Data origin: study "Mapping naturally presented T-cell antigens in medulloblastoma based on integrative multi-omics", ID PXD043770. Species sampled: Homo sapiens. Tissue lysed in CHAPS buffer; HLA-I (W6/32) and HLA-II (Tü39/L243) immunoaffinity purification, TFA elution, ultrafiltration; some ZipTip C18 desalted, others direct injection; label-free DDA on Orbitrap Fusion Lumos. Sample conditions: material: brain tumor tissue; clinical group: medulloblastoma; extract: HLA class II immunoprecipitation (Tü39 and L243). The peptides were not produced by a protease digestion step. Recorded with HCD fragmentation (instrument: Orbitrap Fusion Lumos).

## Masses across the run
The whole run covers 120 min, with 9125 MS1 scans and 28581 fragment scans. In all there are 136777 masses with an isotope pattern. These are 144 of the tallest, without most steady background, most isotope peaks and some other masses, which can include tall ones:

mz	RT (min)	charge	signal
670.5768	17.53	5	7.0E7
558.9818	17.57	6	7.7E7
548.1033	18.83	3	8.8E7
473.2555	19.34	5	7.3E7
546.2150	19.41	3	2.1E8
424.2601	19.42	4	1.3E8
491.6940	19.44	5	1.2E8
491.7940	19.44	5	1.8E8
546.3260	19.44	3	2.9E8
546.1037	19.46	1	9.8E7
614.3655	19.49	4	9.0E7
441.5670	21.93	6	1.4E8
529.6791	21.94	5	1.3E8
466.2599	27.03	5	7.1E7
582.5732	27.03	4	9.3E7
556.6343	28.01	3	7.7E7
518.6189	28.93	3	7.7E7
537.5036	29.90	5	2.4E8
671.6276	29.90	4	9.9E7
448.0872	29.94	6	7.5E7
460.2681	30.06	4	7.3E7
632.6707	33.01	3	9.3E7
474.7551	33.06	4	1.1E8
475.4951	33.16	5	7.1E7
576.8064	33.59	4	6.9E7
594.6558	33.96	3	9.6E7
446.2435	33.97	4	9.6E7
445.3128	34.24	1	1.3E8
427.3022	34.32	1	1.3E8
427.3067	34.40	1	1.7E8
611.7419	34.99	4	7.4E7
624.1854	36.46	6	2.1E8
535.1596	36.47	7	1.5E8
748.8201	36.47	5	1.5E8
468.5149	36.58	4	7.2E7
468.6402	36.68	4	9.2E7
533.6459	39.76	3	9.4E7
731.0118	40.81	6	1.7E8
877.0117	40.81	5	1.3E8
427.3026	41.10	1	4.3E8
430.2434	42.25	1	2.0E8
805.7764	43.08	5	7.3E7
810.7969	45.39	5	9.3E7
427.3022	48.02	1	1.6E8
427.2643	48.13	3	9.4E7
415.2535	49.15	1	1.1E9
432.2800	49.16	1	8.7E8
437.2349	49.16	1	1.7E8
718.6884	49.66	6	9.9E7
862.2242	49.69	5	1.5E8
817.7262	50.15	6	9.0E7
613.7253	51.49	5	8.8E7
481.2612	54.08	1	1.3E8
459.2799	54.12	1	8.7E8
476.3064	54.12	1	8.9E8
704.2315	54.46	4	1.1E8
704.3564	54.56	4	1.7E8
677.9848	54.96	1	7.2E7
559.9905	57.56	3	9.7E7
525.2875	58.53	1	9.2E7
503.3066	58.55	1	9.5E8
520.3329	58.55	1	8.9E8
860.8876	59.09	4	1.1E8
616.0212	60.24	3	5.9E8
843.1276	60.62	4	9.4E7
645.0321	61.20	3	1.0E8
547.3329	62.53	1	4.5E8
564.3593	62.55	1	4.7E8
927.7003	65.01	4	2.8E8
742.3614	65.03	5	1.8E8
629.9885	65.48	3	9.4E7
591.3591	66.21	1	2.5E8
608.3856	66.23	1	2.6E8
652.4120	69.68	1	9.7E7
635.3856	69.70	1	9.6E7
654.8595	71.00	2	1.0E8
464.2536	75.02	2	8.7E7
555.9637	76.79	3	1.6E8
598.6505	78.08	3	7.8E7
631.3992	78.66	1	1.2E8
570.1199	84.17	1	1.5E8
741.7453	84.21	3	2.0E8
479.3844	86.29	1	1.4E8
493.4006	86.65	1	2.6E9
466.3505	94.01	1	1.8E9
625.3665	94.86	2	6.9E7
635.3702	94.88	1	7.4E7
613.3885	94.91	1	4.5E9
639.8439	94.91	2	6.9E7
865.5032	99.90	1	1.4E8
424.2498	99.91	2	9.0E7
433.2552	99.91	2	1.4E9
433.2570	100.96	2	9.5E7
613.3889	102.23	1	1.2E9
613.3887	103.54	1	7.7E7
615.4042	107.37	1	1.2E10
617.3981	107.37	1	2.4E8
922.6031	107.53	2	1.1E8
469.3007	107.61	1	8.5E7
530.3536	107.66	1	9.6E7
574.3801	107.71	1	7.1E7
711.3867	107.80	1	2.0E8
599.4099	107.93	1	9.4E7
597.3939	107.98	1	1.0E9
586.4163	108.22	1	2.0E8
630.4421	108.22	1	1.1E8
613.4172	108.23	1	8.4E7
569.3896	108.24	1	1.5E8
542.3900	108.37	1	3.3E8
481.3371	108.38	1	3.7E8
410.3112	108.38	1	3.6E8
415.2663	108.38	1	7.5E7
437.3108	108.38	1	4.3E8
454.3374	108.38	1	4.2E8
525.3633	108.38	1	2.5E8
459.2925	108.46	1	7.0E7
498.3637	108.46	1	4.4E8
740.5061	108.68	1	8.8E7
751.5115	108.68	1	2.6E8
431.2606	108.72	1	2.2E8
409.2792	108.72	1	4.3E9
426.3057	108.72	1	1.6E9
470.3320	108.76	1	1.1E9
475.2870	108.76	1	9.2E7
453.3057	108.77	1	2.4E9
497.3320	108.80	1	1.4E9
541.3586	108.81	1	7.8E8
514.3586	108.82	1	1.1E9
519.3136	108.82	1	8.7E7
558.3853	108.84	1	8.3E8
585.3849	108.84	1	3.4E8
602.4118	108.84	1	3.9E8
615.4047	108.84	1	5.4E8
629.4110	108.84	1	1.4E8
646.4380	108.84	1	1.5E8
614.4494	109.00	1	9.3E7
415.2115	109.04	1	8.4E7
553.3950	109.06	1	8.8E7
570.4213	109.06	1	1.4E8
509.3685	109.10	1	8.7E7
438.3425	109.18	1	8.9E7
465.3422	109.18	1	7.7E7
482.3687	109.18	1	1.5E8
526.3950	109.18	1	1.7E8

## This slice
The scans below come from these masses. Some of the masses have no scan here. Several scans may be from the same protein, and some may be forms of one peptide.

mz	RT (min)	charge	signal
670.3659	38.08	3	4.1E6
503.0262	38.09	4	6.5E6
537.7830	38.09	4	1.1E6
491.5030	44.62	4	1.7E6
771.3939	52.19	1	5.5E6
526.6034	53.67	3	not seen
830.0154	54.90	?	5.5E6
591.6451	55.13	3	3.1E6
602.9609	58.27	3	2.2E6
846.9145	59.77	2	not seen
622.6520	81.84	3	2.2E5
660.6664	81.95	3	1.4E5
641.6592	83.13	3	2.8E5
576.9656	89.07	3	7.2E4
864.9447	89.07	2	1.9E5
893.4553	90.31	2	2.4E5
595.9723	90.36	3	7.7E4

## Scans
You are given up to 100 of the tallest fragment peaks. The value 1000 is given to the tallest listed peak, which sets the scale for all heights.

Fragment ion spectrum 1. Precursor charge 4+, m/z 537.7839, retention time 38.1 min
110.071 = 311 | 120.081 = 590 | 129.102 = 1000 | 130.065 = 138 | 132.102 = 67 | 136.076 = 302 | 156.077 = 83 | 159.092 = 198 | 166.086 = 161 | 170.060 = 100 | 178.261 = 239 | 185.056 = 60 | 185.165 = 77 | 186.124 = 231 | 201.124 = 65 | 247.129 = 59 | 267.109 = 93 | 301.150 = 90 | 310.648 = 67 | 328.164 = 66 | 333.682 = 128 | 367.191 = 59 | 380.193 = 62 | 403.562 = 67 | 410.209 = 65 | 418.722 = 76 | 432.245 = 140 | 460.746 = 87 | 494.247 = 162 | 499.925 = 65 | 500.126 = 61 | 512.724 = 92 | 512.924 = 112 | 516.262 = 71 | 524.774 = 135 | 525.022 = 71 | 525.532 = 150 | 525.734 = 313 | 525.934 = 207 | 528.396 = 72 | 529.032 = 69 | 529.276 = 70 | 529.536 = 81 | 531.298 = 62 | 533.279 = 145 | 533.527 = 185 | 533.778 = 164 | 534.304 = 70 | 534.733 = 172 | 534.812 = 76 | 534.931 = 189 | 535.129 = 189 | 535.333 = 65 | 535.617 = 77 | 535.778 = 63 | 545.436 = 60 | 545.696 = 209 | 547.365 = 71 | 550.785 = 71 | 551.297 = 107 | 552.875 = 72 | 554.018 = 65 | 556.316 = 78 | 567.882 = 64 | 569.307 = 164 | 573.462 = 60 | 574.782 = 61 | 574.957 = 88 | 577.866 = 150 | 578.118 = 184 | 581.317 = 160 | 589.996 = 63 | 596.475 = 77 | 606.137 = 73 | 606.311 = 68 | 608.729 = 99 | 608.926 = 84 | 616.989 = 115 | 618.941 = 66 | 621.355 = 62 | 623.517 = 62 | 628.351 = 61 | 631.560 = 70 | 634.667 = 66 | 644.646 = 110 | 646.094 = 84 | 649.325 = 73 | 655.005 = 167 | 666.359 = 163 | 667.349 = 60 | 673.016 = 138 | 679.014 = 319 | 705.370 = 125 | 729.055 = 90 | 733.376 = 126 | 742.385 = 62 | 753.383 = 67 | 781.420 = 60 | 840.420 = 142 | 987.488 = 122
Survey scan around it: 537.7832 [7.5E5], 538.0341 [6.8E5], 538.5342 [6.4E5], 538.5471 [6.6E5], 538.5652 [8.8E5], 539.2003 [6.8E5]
Assigned peaks: 132.10 [y1], 247.13 [y2], 432.25 [y4], 569.31 [y5], 666.36 [y6], 333.68 [y6++], 753.38 [y7], 840.42 [y8], 987.49 [y9], 494.25 [y9++], 550.79 [y10++], 655.01 [y17+++], 186.12 [b2], 301.15 [b3], 460.75 [b8++], 524.77 [b9++], 581.32 [b10++], 634.67 [b17+++], 673.02 [b18+++], 551.30 [y5-H2O], 649.33 [y6-NH3], 606.31 [y11-NH3++], 516.26 [b9-NH3++], 733.38 [b13-NH3++], 533.28 [parent-H2O++++], 533.53 [parent-NH3++++], 110.07 [imm H], 120.08 [imm F], 533.78 [parent-NH3++++ iso1]
Ranking:
1. GKDKSKEFQLFSSPHGKDL - almost certain
From: Serotransferrin (TF, P02787)

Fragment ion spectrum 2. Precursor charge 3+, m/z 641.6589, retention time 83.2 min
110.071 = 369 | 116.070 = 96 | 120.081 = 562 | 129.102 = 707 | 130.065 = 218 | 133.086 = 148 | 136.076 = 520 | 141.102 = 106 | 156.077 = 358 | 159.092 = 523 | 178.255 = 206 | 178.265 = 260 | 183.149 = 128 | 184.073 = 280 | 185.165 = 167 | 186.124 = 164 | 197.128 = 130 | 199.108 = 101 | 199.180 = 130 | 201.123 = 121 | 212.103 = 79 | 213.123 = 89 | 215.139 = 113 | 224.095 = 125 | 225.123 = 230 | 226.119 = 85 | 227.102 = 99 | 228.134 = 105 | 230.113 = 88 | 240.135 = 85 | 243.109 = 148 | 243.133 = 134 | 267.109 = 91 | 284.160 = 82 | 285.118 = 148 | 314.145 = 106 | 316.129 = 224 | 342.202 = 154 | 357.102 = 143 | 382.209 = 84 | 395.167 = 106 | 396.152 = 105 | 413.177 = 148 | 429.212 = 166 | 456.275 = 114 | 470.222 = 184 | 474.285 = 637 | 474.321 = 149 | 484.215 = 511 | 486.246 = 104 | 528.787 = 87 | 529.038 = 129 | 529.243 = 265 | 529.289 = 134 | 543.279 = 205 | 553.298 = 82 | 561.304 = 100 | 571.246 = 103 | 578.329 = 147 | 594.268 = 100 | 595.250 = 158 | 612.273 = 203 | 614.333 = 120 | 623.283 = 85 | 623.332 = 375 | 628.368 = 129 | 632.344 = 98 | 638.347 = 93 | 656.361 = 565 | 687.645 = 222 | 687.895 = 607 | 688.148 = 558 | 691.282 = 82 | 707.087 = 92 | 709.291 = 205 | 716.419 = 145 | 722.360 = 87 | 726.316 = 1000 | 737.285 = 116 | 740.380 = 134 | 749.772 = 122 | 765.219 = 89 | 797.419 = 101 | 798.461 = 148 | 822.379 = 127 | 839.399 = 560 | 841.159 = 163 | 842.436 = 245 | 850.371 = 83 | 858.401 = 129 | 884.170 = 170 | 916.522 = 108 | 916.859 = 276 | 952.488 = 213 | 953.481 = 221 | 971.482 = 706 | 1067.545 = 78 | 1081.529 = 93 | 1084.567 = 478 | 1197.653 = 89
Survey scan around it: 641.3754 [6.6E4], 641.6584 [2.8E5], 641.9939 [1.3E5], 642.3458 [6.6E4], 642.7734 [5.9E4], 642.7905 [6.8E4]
Assigned peaks: 156.08 [y1], 285.12 [y2], 413.18 [y3], 484.22 [y4], 612.27 [y5], 726.32 [y6], 839.40 [y7], 952.49 [y8], 1081.53 [y9], 186.12 [b2], 543.28 [b5], 656.36 [b6], 842.44 [b7], 971.48 [b8], 486.25 [b8++], 1084.57 [b9], 1197.65 [b10], 267.11 [y2-H2O], 395.17 [y3-H2O], 396.15 [y3-NH3], 594.27 [y5-H2O], 595.25 [y5-NH3], 709.29 [y6-NH3], 822.38 [y7-NH3], 638.35 [b6-H2O], 953.48 [b8-H2O], 1067.55 [b9-NH3], 628.37 [a6], 314.15 [internal NQA], 342.20 [internal DLI], 429.21 [internal IWE], 110.07 [imm H], 159.09 [imm W]
Ranking:
1. GKEDLIWELLNQAQEH - almost certain
From: Serotransferrin (TF, P02787)

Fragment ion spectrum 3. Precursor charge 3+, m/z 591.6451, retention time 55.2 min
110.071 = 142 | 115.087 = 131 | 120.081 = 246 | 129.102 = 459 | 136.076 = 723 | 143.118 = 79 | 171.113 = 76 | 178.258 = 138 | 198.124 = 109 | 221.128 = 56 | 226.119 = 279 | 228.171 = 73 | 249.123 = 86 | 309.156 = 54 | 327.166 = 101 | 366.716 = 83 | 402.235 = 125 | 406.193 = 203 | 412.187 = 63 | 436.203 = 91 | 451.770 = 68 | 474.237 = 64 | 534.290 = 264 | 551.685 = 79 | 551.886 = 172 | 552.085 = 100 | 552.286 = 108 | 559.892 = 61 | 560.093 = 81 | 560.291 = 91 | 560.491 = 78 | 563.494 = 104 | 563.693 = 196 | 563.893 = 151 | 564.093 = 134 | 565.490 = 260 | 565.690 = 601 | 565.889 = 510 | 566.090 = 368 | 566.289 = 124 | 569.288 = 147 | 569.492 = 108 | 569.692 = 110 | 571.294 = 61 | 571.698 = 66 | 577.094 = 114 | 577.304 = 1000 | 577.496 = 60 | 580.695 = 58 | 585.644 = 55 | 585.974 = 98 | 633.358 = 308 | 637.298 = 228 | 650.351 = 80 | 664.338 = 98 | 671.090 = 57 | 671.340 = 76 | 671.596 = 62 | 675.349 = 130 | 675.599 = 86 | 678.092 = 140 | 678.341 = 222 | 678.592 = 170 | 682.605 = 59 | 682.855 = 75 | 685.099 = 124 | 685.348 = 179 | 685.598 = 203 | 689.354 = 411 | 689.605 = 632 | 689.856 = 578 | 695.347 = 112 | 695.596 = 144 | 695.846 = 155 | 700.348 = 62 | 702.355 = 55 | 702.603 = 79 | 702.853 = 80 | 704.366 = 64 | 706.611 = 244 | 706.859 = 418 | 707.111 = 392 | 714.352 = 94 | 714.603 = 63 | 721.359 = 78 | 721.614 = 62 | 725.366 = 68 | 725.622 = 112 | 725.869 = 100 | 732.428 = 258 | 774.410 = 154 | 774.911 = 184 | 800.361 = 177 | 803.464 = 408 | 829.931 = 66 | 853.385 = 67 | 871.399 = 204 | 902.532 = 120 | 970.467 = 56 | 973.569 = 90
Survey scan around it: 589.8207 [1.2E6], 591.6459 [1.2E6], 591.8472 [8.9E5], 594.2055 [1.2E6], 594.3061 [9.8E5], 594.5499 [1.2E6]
Assigned peaks: 406.19 [y4], 534.29 [y5], 633.36 [y6], 732.43 [y7], 366.72 [y7++], 803.46 [y8], 402.24 [y8++], 902.53 [y9], 451.77 [y9++], 973.57 [y10], 650.35 [y12++], 774.41 [y14++], 226.12 [b2], 327.17 [b3], 474.24 [b4], 637.30 [b5], 800.36 [b6], 871.40 [b7], 970.47 [b8], 829.93 [y15-NH3++], 309.16 [b3-H2O], 853.39 [b7-H2O], 198.12 [a2], 585.64 [parent-H2O+++], 585.97 [parent-NH3+++], 412.19 [internal TFY], 120.08 [imm F], 136.08 [imm Y], 774.91 [y14++ iso1]
Ranking:
1. PQTFYYAVAVVKKDSG - almost certain
From: Serotransferrin (TF, P02787)

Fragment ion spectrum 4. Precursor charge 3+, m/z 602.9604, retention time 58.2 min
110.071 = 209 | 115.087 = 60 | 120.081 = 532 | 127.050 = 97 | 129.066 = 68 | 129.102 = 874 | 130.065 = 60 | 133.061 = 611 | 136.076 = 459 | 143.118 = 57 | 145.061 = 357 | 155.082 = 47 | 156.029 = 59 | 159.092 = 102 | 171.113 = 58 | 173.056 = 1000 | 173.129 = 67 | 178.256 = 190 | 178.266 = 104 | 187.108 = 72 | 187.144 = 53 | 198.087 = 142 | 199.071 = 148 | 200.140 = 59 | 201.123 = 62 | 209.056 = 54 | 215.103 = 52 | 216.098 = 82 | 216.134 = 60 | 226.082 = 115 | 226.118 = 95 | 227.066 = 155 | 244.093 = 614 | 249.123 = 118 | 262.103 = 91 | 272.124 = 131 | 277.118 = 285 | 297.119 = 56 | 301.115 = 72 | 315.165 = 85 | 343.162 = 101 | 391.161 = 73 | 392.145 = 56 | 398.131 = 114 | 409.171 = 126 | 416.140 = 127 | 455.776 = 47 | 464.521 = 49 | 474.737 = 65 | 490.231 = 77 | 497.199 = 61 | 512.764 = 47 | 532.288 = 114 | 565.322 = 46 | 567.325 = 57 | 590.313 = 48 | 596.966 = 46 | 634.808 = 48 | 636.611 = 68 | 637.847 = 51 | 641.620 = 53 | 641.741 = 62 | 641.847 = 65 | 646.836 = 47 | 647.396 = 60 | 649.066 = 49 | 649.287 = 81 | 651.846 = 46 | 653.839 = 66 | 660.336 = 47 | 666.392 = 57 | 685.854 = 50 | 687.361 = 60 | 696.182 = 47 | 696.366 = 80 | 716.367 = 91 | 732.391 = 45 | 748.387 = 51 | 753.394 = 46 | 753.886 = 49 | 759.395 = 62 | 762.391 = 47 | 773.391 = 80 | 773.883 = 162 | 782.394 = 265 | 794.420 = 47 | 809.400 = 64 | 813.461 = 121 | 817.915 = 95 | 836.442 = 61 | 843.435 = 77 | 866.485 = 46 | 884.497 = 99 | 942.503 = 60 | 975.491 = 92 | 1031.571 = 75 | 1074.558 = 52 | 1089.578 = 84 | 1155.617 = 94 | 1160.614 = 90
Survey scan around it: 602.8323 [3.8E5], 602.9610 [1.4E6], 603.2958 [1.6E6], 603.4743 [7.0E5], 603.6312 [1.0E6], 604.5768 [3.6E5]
Assigned peaks: 133.06 [y1], 262.10 [y2], 409.17 [y3], 975.49 [y8], 1074.56 [y9], 646.84 [y11++], 696.37 [y12++], 753.89 [y13++], 782.39 [y14++], 817.92 [y15++], 173.06 [b2], 244.09 [b3], 301.12 [b4], 416.14 [b5], 773.39 [b15++], 391.16 [y3-H2O], 392.15 [y3-NH3], 687.36 [y12-H2O++], 773.88 [y14-NH3++], 809.40 [y15-NH3++], 226.08 [b3-H2O], 398.13 [b5-H2O], 497.20 [b6-H2O], 145.06 [a2], 216.10 [a3], 129.07 [internal GA], 143.12 [internal VA-CO], 171.11 [internal VA], 187.11 [internal DV-CO], 215.10 [internal DV], 249.12 [internal FE-CO], 272.12 [internal GDV], 277.12 [internal FE], 343.16 [internal AGDV], 110.07 [imm H], 120.08 [imm F]
Ranking:
1. DGAGDVAFVKHSTIFEN - almost certain
From: Serotransferrin (TF, P02787)

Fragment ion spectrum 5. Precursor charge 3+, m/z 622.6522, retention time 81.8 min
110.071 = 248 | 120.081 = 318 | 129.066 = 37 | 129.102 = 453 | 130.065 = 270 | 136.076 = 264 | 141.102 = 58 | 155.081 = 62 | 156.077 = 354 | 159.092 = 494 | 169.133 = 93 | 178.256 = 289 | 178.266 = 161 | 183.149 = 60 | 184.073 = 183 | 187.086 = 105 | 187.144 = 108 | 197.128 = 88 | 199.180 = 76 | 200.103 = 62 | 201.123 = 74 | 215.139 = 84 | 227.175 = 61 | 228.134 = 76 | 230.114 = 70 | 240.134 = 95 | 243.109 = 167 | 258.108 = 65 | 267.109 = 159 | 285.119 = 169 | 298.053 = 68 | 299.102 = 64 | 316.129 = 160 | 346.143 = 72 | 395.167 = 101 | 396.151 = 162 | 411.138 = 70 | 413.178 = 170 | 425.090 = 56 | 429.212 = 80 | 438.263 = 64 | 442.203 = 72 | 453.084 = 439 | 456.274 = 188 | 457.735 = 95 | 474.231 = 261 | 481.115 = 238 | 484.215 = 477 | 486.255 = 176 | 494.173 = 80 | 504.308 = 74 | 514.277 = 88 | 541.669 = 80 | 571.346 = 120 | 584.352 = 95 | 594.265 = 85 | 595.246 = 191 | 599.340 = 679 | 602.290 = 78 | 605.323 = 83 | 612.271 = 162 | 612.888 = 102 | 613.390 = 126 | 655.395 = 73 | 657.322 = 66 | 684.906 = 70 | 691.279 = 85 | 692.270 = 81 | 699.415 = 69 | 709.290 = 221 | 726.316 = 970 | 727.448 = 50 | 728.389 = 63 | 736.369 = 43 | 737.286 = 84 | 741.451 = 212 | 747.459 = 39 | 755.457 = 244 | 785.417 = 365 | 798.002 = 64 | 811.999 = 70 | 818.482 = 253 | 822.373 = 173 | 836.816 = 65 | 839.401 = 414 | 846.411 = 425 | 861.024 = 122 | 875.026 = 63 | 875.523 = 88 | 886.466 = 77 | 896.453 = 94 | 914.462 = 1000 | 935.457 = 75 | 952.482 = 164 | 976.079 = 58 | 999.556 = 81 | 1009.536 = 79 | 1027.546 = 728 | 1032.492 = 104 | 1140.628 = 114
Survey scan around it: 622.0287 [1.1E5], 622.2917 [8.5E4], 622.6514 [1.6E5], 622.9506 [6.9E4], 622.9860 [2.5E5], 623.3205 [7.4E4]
Against scan 2, this peptide measures about 57.02 Da lighter. The peaks in common include scan 2's y1, y2, y3, y4, y5, y6, y7 and y8. Moved by the same mass, divided by the ion's charge: scan 2's b5 to 486.26 (b4 here), b6 to 599.34 (b5 here), b7 to 785.42 (b6 here), b8 to 914.46 (b7 here), b8++ to 457.74 (b7++ here).
Assigned peaks: 156.08 [y1], 285.12 [y2], 413.18 [y3], 484.22 [y4], 612.27 [y5], 726.32 [y6], 839.40 [y7], 952.48 [y8], 486.26 [b4], 599.34 [b5], 785.42 [b6], 914.46 [b7], 457.74 [b7++], 1027.55 [b8], 514.28 [b8++], 1140.63 [b9], 267.11 [y2-H2O], 395.17 [y3-H2O], 396.15 [y3-NH3], 594.27 [y5-H2O], 595.25 [y5-NH3], 709.29 [y6-NH3], 822.37 [y7-NH3], 935.46 [y8-NH3], 240.13 [b2-H2O], 896.45 [b7-H2O], 1009.54 [b8-H2O], 571.35 [a5], 886.47 [a7], 999.56 [a8], 199.18 [internal LI-CO], 200.10 [internal QA], 227.18 [internal LI], 228.13 [internal LN], 230.11 [internal QE-CO], 243.11 [internal NQ], 258.11 [internal QE], 316.13 [internal WE], 429.21 [internal IWE], 442.20 [internal NQAQ], 110.07 [imm H], 159.09 [imm W]
Ranking:
1. KEDLIWELLNQAQEH - almost certain
From: Serotransferrin (TF, P02787)

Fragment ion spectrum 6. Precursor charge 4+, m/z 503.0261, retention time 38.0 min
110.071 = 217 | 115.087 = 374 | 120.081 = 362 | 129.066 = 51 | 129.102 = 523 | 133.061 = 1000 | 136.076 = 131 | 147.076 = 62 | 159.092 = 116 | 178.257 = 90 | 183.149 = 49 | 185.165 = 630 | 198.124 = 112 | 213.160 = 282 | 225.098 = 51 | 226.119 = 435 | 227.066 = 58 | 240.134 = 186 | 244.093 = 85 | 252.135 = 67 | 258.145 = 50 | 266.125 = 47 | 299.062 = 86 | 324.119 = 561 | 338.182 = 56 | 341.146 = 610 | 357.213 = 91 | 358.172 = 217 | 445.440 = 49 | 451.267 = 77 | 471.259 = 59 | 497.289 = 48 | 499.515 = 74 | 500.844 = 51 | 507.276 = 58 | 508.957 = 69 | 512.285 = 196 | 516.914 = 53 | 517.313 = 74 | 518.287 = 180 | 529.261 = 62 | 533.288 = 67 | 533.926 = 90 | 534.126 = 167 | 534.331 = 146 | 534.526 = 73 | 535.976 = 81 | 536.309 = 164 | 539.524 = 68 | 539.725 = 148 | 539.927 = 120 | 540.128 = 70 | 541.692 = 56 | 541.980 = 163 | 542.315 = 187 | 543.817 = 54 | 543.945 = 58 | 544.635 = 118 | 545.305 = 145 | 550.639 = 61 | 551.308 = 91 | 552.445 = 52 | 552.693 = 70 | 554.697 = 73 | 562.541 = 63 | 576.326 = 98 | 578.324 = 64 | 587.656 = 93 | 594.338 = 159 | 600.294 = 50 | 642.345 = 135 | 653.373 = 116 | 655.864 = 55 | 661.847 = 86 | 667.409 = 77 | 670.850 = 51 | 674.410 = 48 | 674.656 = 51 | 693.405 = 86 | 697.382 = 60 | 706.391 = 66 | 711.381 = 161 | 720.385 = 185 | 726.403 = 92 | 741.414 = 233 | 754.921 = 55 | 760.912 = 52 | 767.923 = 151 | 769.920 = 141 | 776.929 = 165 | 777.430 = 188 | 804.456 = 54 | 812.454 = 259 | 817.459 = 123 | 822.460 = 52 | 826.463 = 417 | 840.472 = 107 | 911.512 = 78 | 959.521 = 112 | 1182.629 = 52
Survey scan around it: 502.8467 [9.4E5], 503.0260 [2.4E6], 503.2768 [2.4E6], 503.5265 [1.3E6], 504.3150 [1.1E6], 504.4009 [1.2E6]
Assigned peaks: 133.06 [y1], 358.17 [y3], 213.16 [b2], 642.35 [b6], 741.41 [b7], 812.45 [b8], 959.52 [b9], 726.40 [b13++], 776.93 [b14++], 518.29 [b14+++], 826.46 [b15++], 551.31 [b15+++], 244.09 [y2-NH3], 341.15 [y3-NH3], 471.26 [b9-H2O++], 653.37 [b12-H2O++], 767.92 [b14-H2O++], 817.46 [b15-H2O++], 185.17 [a2], 357.21 [internal VEK], 110.07 [imm H], 120.08 [imm F], 777.43 [b14++ iso1]
Ranking:
1. LVEKGDVAFVKHQTVPQN - almost certain
From: Serotransferrin (TF, P02787)

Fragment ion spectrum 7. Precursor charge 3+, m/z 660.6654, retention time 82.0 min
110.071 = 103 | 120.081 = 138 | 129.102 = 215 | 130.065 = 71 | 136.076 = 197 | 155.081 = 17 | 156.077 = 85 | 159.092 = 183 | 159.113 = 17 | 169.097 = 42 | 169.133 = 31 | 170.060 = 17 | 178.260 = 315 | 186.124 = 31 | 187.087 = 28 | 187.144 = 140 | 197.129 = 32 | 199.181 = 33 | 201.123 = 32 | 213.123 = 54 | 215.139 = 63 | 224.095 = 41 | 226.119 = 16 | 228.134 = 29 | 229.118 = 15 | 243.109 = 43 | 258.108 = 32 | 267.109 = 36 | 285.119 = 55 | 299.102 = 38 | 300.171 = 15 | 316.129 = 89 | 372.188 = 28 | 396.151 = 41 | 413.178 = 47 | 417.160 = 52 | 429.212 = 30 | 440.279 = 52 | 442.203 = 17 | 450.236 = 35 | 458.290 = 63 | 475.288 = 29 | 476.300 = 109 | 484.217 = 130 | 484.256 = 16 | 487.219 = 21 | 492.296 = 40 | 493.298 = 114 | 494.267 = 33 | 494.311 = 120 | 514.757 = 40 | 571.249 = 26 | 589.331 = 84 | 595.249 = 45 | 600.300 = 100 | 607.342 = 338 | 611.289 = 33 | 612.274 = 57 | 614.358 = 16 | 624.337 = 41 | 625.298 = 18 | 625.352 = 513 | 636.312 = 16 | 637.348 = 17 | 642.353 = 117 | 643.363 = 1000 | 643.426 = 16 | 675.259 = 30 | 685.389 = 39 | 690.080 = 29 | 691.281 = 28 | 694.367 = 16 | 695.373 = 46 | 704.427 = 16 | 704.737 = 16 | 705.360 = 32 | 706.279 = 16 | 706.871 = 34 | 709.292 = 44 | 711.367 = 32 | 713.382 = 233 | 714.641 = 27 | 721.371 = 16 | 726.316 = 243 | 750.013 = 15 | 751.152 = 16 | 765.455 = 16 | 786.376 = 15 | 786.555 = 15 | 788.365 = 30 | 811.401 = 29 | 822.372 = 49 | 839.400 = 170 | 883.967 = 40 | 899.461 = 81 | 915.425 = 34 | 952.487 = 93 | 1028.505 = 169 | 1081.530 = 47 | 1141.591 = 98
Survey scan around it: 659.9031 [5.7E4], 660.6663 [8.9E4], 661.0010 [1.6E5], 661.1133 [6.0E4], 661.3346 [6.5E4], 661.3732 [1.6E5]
Relative to scan 2, this peptide measures about 57.02 Da heavier. Recurring here: that scan's y2, y3, y4, y5, y6, y7, y8 and y9. Shifted by that mass, divided by the ion's charge: scan 2's b5 to 600.30 (b6 here), b6 to 713.38 (b7 here), b7 to 899.46 (b8 here), b8 to 1028.51 (b9 here), b8++ to 514.76 (b9++ here).
Assigned peaks: 156.08 [y1], 285.12 [y2], 413.18 [y3], 484.22 [y4], 612.27 [y5], 726.32 [y6], 839.40 [y7], 952.49 [y8], 1081.53 [y9], 372.19 [b4], 487.22 [b5], 600.30 [b6], 713.38 [b7], 899.46 [b8], 450.24 [b8++], 1028.51 [b9], 514.76 [b9++], 1141.59 [b10], 267.11 [y2-H2O], 396.15 [y3-NH3], 595.25 [y5-NH3], 709.29 [y6-NH3], 822.37 [y7-NH3], 625.30 [y10-H2O++], 226.12 [b3-NH3], 695.37 [b7-H2O], 685.39 [a7], 429.21 [internal IWE], 442.20 [internal NQAQ], 110.07 [imm H], 159.09 [imm W]
Ranking:
1. GGKEDLIWELLNQAQEH - almost certain
From: Serotransferrin (TF, P02787)

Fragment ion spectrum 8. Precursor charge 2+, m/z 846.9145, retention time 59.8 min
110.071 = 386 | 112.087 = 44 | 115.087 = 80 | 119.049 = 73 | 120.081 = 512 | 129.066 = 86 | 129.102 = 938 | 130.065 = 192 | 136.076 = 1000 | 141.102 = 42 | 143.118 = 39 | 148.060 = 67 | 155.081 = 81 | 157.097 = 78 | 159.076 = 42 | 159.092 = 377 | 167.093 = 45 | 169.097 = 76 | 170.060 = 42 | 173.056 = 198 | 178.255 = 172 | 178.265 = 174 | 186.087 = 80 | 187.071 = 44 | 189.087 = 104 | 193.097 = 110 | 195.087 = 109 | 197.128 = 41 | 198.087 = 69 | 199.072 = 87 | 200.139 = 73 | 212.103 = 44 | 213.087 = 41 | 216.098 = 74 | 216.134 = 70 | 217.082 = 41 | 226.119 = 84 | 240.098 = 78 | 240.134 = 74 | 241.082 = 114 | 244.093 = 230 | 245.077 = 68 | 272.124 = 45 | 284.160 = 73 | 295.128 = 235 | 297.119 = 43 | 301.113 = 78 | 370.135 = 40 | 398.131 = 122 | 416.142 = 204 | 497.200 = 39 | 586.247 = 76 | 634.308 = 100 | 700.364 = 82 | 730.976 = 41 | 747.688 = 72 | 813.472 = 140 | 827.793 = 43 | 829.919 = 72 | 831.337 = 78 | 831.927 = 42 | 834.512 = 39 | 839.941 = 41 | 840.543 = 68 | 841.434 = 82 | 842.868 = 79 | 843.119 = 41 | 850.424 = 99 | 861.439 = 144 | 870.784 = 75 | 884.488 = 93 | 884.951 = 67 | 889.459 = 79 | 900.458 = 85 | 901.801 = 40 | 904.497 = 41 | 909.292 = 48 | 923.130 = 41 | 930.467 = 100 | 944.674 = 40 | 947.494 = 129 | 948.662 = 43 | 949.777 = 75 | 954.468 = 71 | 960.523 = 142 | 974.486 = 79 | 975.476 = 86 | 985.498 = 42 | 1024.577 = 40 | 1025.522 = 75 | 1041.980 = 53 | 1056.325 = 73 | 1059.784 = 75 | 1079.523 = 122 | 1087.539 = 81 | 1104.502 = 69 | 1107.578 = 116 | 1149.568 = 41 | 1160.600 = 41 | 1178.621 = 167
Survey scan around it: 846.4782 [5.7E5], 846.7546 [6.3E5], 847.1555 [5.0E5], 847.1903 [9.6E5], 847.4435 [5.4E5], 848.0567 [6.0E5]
Relative to scan 4, this peptide measures about 114.04 Da lighter. Recurring here: scan 4's b2, b3, b4 and b5. Moved by the same mass: that scan's y2 to 148.06 (y1 here), y3 to 295.13 (y2 here), y8 to 861.44 (y7 here), y9 to 960.52 (y8 here).
Assigned peaks: 148.06 [y1], 295.13 [y2], 861.44 [y7], 960.52 [y8], 1107.58 [y9], 1178.62 [y10], 173.06 [b2], 244.09 [b3], 301.11 [b4], 416.14 [b5], 586.25 [b7], 1160.60 [y10-H2O], 398.13 [b5-H2O], 497.20 [b6-H2O], 1079.52 [b11-H2O], 634.31 [b13-H2O++], 216.10 [a3], 186.09 [internal GAG], 272.12 [internal GDV], 110.07 [imm H], 120.08 [imm F]
Ranking:
1. DGAGDVAFVKHSTIFE - almost certain
From: Serotransferrin (TF, P02787)

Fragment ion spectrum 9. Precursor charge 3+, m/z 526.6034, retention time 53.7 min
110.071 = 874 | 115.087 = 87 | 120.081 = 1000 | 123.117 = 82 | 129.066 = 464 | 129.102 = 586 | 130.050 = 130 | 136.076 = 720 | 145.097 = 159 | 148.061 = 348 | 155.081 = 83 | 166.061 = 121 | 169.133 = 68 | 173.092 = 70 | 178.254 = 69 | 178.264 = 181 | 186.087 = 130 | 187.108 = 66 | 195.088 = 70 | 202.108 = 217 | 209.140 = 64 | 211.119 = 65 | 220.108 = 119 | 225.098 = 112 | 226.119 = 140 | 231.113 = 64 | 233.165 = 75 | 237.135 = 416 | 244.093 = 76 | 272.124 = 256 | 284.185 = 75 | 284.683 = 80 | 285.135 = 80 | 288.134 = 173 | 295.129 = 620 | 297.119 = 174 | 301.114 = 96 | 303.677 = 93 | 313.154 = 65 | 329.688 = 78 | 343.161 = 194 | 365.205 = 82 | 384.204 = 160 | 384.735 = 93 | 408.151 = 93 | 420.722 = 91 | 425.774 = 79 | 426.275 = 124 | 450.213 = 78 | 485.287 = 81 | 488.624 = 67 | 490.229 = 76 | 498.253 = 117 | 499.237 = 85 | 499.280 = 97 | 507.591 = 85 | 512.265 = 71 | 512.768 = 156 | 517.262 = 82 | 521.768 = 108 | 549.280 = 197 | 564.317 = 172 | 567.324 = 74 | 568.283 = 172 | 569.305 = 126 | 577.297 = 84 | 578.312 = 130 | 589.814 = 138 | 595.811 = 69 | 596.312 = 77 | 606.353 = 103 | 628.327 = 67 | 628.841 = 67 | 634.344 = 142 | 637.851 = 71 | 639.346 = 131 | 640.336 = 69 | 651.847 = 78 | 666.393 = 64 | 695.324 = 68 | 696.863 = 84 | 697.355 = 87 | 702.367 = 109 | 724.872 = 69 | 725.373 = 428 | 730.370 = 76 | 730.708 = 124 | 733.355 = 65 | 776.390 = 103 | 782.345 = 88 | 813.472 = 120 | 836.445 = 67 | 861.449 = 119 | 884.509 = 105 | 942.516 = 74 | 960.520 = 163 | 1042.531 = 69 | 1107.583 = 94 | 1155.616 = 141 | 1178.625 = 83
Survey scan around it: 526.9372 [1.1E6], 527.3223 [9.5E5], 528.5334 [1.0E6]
Against scan 8, the neutral mass is about 115.03 Da lighter. Recurring here: scan 8's y1, y2, y7, y8, y9 and y10. Moved by the same mass: that scan's b3 to 129.07 (b2 here), b4 to 186.09 (b3 here), b5 to 301.11 (b4 here).
Assigned peaks: 148.06 [y1], 295.13 [y2], 733.36 [y6], 861.45 [y7], 960.52 [y8], 1107.58 [y9], 1178.63 [y10], 589.81 [y10++], 639.35 [y11++], 696.86 [y12++], 725.37 [y13++], 129.07 [b2], 186.09 [b3], 301.11 [b4], 130.05 [y1-H2O], 244.09 [internal AGD], 272.12 [internal GDV], 343.16 [internal AGDV], 110.07 [imm H], 120.08 [imm F]
Ranking:
1. GAGDVAFVKHSTIFE - almost certain
From: Serotransferrin (TF, P02787)

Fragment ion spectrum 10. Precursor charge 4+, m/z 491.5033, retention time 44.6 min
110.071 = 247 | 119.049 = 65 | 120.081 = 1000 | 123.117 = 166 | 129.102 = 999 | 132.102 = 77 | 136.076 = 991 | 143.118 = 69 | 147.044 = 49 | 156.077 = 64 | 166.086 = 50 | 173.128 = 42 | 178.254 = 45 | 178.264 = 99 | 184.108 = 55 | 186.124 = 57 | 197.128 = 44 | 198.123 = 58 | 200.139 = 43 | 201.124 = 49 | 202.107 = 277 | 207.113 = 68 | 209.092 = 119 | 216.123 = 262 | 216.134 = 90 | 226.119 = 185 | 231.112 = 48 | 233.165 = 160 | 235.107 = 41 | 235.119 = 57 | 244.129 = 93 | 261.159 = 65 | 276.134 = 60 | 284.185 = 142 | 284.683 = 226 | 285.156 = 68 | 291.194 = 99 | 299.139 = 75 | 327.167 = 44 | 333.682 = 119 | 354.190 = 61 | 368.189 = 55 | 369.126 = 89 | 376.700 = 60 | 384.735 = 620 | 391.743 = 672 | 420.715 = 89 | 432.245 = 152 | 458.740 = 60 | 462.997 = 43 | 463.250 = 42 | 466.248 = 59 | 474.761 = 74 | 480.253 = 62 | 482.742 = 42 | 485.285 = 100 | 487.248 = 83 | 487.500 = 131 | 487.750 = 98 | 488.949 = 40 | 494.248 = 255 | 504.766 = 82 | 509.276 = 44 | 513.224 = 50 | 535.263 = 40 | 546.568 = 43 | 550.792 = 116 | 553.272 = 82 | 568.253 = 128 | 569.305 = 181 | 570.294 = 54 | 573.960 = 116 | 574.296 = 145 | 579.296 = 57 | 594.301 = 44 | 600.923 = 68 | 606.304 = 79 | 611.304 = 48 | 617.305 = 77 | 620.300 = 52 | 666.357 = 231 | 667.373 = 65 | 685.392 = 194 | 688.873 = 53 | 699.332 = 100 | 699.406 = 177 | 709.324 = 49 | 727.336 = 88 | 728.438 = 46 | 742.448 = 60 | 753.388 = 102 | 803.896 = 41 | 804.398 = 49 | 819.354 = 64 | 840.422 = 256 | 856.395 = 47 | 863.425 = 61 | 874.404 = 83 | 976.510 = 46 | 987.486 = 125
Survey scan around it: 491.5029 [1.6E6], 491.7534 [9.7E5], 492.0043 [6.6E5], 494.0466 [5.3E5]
Relative to scan 1, the neutral mass is about 185.12 Da lighter. Shared peaks include scan 1's y5, y6, y6++, y7, y8, y9, y9++ and y10++. Shifted by that mass, divided by the ion's charge: that scan's b8++ to 368.19 (b6++ here), b18+++ to 611.30 (b16+++ here).
Assigned peaks: 132.10 [y1], 432.25 [y4], 569.31 [y5], 285.16 [y5++], 666.36 [y6], 333.68 [y6++], 753.39 [y7], 840.42 [y8], 420.72 [y8++], 987.49 [y9], 494.25 [y9++], 550.79 [y10++], 573.96 [y15+++], 244.13 [b2], 166.09 [b3++], 368.19 [b6++], 863.43 [b7], 976.51 [b8], 611.30 [b16+++], 606.30 [y11-NH3++], 226.12 [b2-H2O], 570.29 [b5-H2O], 216.13 [a2], 487.25 [parent-NH3++++], 535.26 [internal PHGKD], 110.07 [imm H], 120.08 [imm F], 487.50 [parent-NH3++++ iso1], 487.75 [parent-NH3++++ iso2], 574.30 [y15+++ iso1]
Ranking:
1. DKSKEFQLFSSPHGKDL - almost certain
From: Serotransferrin (TF, P02787)

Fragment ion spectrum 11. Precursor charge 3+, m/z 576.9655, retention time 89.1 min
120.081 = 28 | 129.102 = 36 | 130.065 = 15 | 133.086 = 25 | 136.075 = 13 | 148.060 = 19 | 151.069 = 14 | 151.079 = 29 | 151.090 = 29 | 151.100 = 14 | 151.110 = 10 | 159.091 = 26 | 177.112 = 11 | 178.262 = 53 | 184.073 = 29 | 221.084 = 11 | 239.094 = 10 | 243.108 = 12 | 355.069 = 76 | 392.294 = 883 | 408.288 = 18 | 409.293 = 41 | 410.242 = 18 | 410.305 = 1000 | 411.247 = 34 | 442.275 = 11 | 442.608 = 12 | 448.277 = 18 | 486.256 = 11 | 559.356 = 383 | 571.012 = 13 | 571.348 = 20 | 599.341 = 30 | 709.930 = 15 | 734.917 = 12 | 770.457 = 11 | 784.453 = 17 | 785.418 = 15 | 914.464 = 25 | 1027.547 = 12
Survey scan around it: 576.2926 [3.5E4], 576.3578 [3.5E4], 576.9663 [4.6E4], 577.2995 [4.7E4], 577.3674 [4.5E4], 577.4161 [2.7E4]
Compared with scan 5, this peptide measures about 137.06 Da lighter. Shared peaks include scan 5's b4, b5, b6, b7 and b8. Moved by the same mass: scan 5's y2 to 148.06 (y1 here).
Assigned peaks: 148.06 [y1], 486.26 [b4], 599.34 [b5], 785.42 [b6], 914.46 [b7], 1027.55 [b8], 571.35 [a5], 159.09 [imm W]
Ranking:
1. KEDLIWELLNQAQE - highly likely
From: Serotransferrin (TF, P02787)

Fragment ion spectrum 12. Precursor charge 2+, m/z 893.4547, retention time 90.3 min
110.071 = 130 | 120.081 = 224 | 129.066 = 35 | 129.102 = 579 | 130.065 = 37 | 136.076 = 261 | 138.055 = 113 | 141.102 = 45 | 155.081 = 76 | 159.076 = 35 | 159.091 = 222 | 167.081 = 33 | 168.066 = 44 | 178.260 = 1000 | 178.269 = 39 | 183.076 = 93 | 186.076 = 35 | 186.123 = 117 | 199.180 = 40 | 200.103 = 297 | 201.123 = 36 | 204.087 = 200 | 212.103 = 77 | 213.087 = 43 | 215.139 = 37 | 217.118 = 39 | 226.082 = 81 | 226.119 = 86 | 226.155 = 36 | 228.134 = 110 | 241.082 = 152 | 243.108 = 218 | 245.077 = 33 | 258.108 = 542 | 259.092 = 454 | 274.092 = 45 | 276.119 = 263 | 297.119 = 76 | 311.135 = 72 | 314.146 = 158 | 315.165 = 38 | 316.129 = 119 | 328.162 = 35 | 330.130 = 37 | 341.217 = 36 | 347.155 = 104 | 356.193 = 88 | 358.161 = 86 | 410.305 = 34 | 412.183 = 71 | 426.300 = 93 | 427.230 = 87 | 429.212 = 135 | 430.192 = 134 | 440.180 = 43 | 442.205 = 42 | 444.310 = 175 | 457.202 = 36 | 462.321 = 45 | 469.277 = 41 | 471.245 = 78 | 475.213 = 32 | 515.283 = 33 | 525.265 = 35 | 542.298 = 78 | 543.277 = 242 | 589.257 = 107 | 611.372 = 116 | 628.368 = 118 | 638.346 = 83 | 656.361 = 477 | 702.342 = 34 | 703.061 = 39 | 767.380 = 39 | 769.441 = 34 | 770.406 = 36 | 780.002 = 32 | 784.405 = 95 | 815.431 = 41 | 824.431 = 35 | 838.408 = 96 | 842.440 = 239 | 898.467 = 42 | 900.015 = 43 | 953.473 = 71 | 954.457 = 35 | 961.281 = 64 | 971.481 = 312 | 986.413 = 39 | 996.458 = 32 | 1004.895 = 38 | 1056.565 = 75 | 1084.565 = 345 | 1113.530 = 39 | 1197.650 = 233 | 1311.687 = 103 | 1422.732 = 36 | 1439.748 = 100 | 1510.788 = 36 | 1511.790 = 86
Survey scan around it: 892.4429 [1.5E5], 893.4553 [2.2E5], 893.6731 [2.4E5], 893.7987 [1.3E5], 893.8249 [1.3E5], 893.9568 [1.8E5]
Compared with scan 11, the neutral mass is about 57.02 Da heavier. Shifted by that mass: scan 11's b4 to 543.28 (b5 here), b5 to 656.36 (b6 here), b6 to 842.44 (b7 here), b7 to 971.48 (b8 here), b8 to 1084.57 (b9 here).
Assigned peaks: 276.12 [y2], 347.16 [y3], 475.21 [y4], 589.26 [y5], 702.34 [y6], 815.43 [y7], 186.12 [b2], 315.17 [b3], 430.19 [b4], 543.28 [b5], 656.36 [b6], 842.44 [b7], 971.48 [b8], 1084.57 [b9], 1197.65 [b10], 1311.69 [b11], 1439.75 [b12], 1510.79 [b13], 258.11 [y2-H2O], 259.09 [y2-NH3], 330.13 [y3-NH3], 457.20 [y4-H2O], 412.18 [b4-H2O], 525.27 [b5-H2O], 638.35 [b6-H2O], 824.43 [b7-H2O], 953.47 [b8-H2O], 954.46 [b8-NH3], 1422.73 [b12-NH3], 515.28 [a5], 628.37 [a6], 1056.57 [a9], 200.10 [internal QA], 228.13 [internal LN], 243.11 [internal NQ], 245.08 [internal ED], 314.15 [internal NQA], 316.13 [internal WE], 328.16 [internal QAQ], 341.22 [internal LLN], 356.19 [internal LNQ], 358.16 [internal EDL], 427.23 [internal LNQA], 429.21 [internal IWE], 442.21 [internal NQAQ], 469.28 [internal LLNQ], 471.25 [internal EDLI], 542.30 [internal LIWE], 159.09 [imm W]
Ranking:
1. GKEDLIWELLNQAQE - almost certain
From: Serotransferrin (TF, P02787)

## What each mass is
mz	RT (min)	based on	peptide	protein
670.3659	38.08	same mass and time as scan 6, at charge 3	LVEKGDVAFVKHQTVPQN	TF
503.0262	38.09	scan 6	LVEKGDVAFVKHQTVPQN	TF
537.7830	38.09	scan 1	GKDKSKEFQLFSSPHGKDL	TF
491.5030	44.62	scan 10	DKSKEFQLFSSPHGKDL	TF
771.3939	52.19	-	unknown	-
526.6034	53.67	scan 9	GAGDVAFVKHSTIFE	TF
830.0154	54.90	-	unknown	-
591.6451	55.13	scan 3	PQTFYYAVAVVKKDSG	TF
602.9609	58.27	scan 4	DGAGDVAFVKHSTIFEN	TF
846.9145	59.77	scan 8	DGAGDVAFVKHSTIFE	TF
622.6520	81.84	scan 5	KEDLIWELLNQAQEH	TF
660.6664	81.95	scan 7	GGKEDLIWELLNQAQEH	TF
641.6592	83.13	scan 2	GKEDLIWELLNQAQEH	TF
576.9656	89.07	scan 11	KEDLIWELLNQAQE	TF
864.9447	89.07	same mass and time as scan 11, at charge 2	KEDLIWELLNQAQE	TF
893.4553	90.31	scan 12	GKEDLIWELLNQAQE	TF
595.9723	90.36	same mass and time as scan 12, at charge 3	GKEDLIWELLNQAQE	TF

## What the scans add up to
- Scans 1, 2, 3, 4, 5, 6, 7, 8, 9, 10, 11 and 12: 12 peptides of Serotransferrin (TF, P02787). These scans cover residues 110-125, 216-232, 276-292, 294-312 and 543-560 of its 698 residues.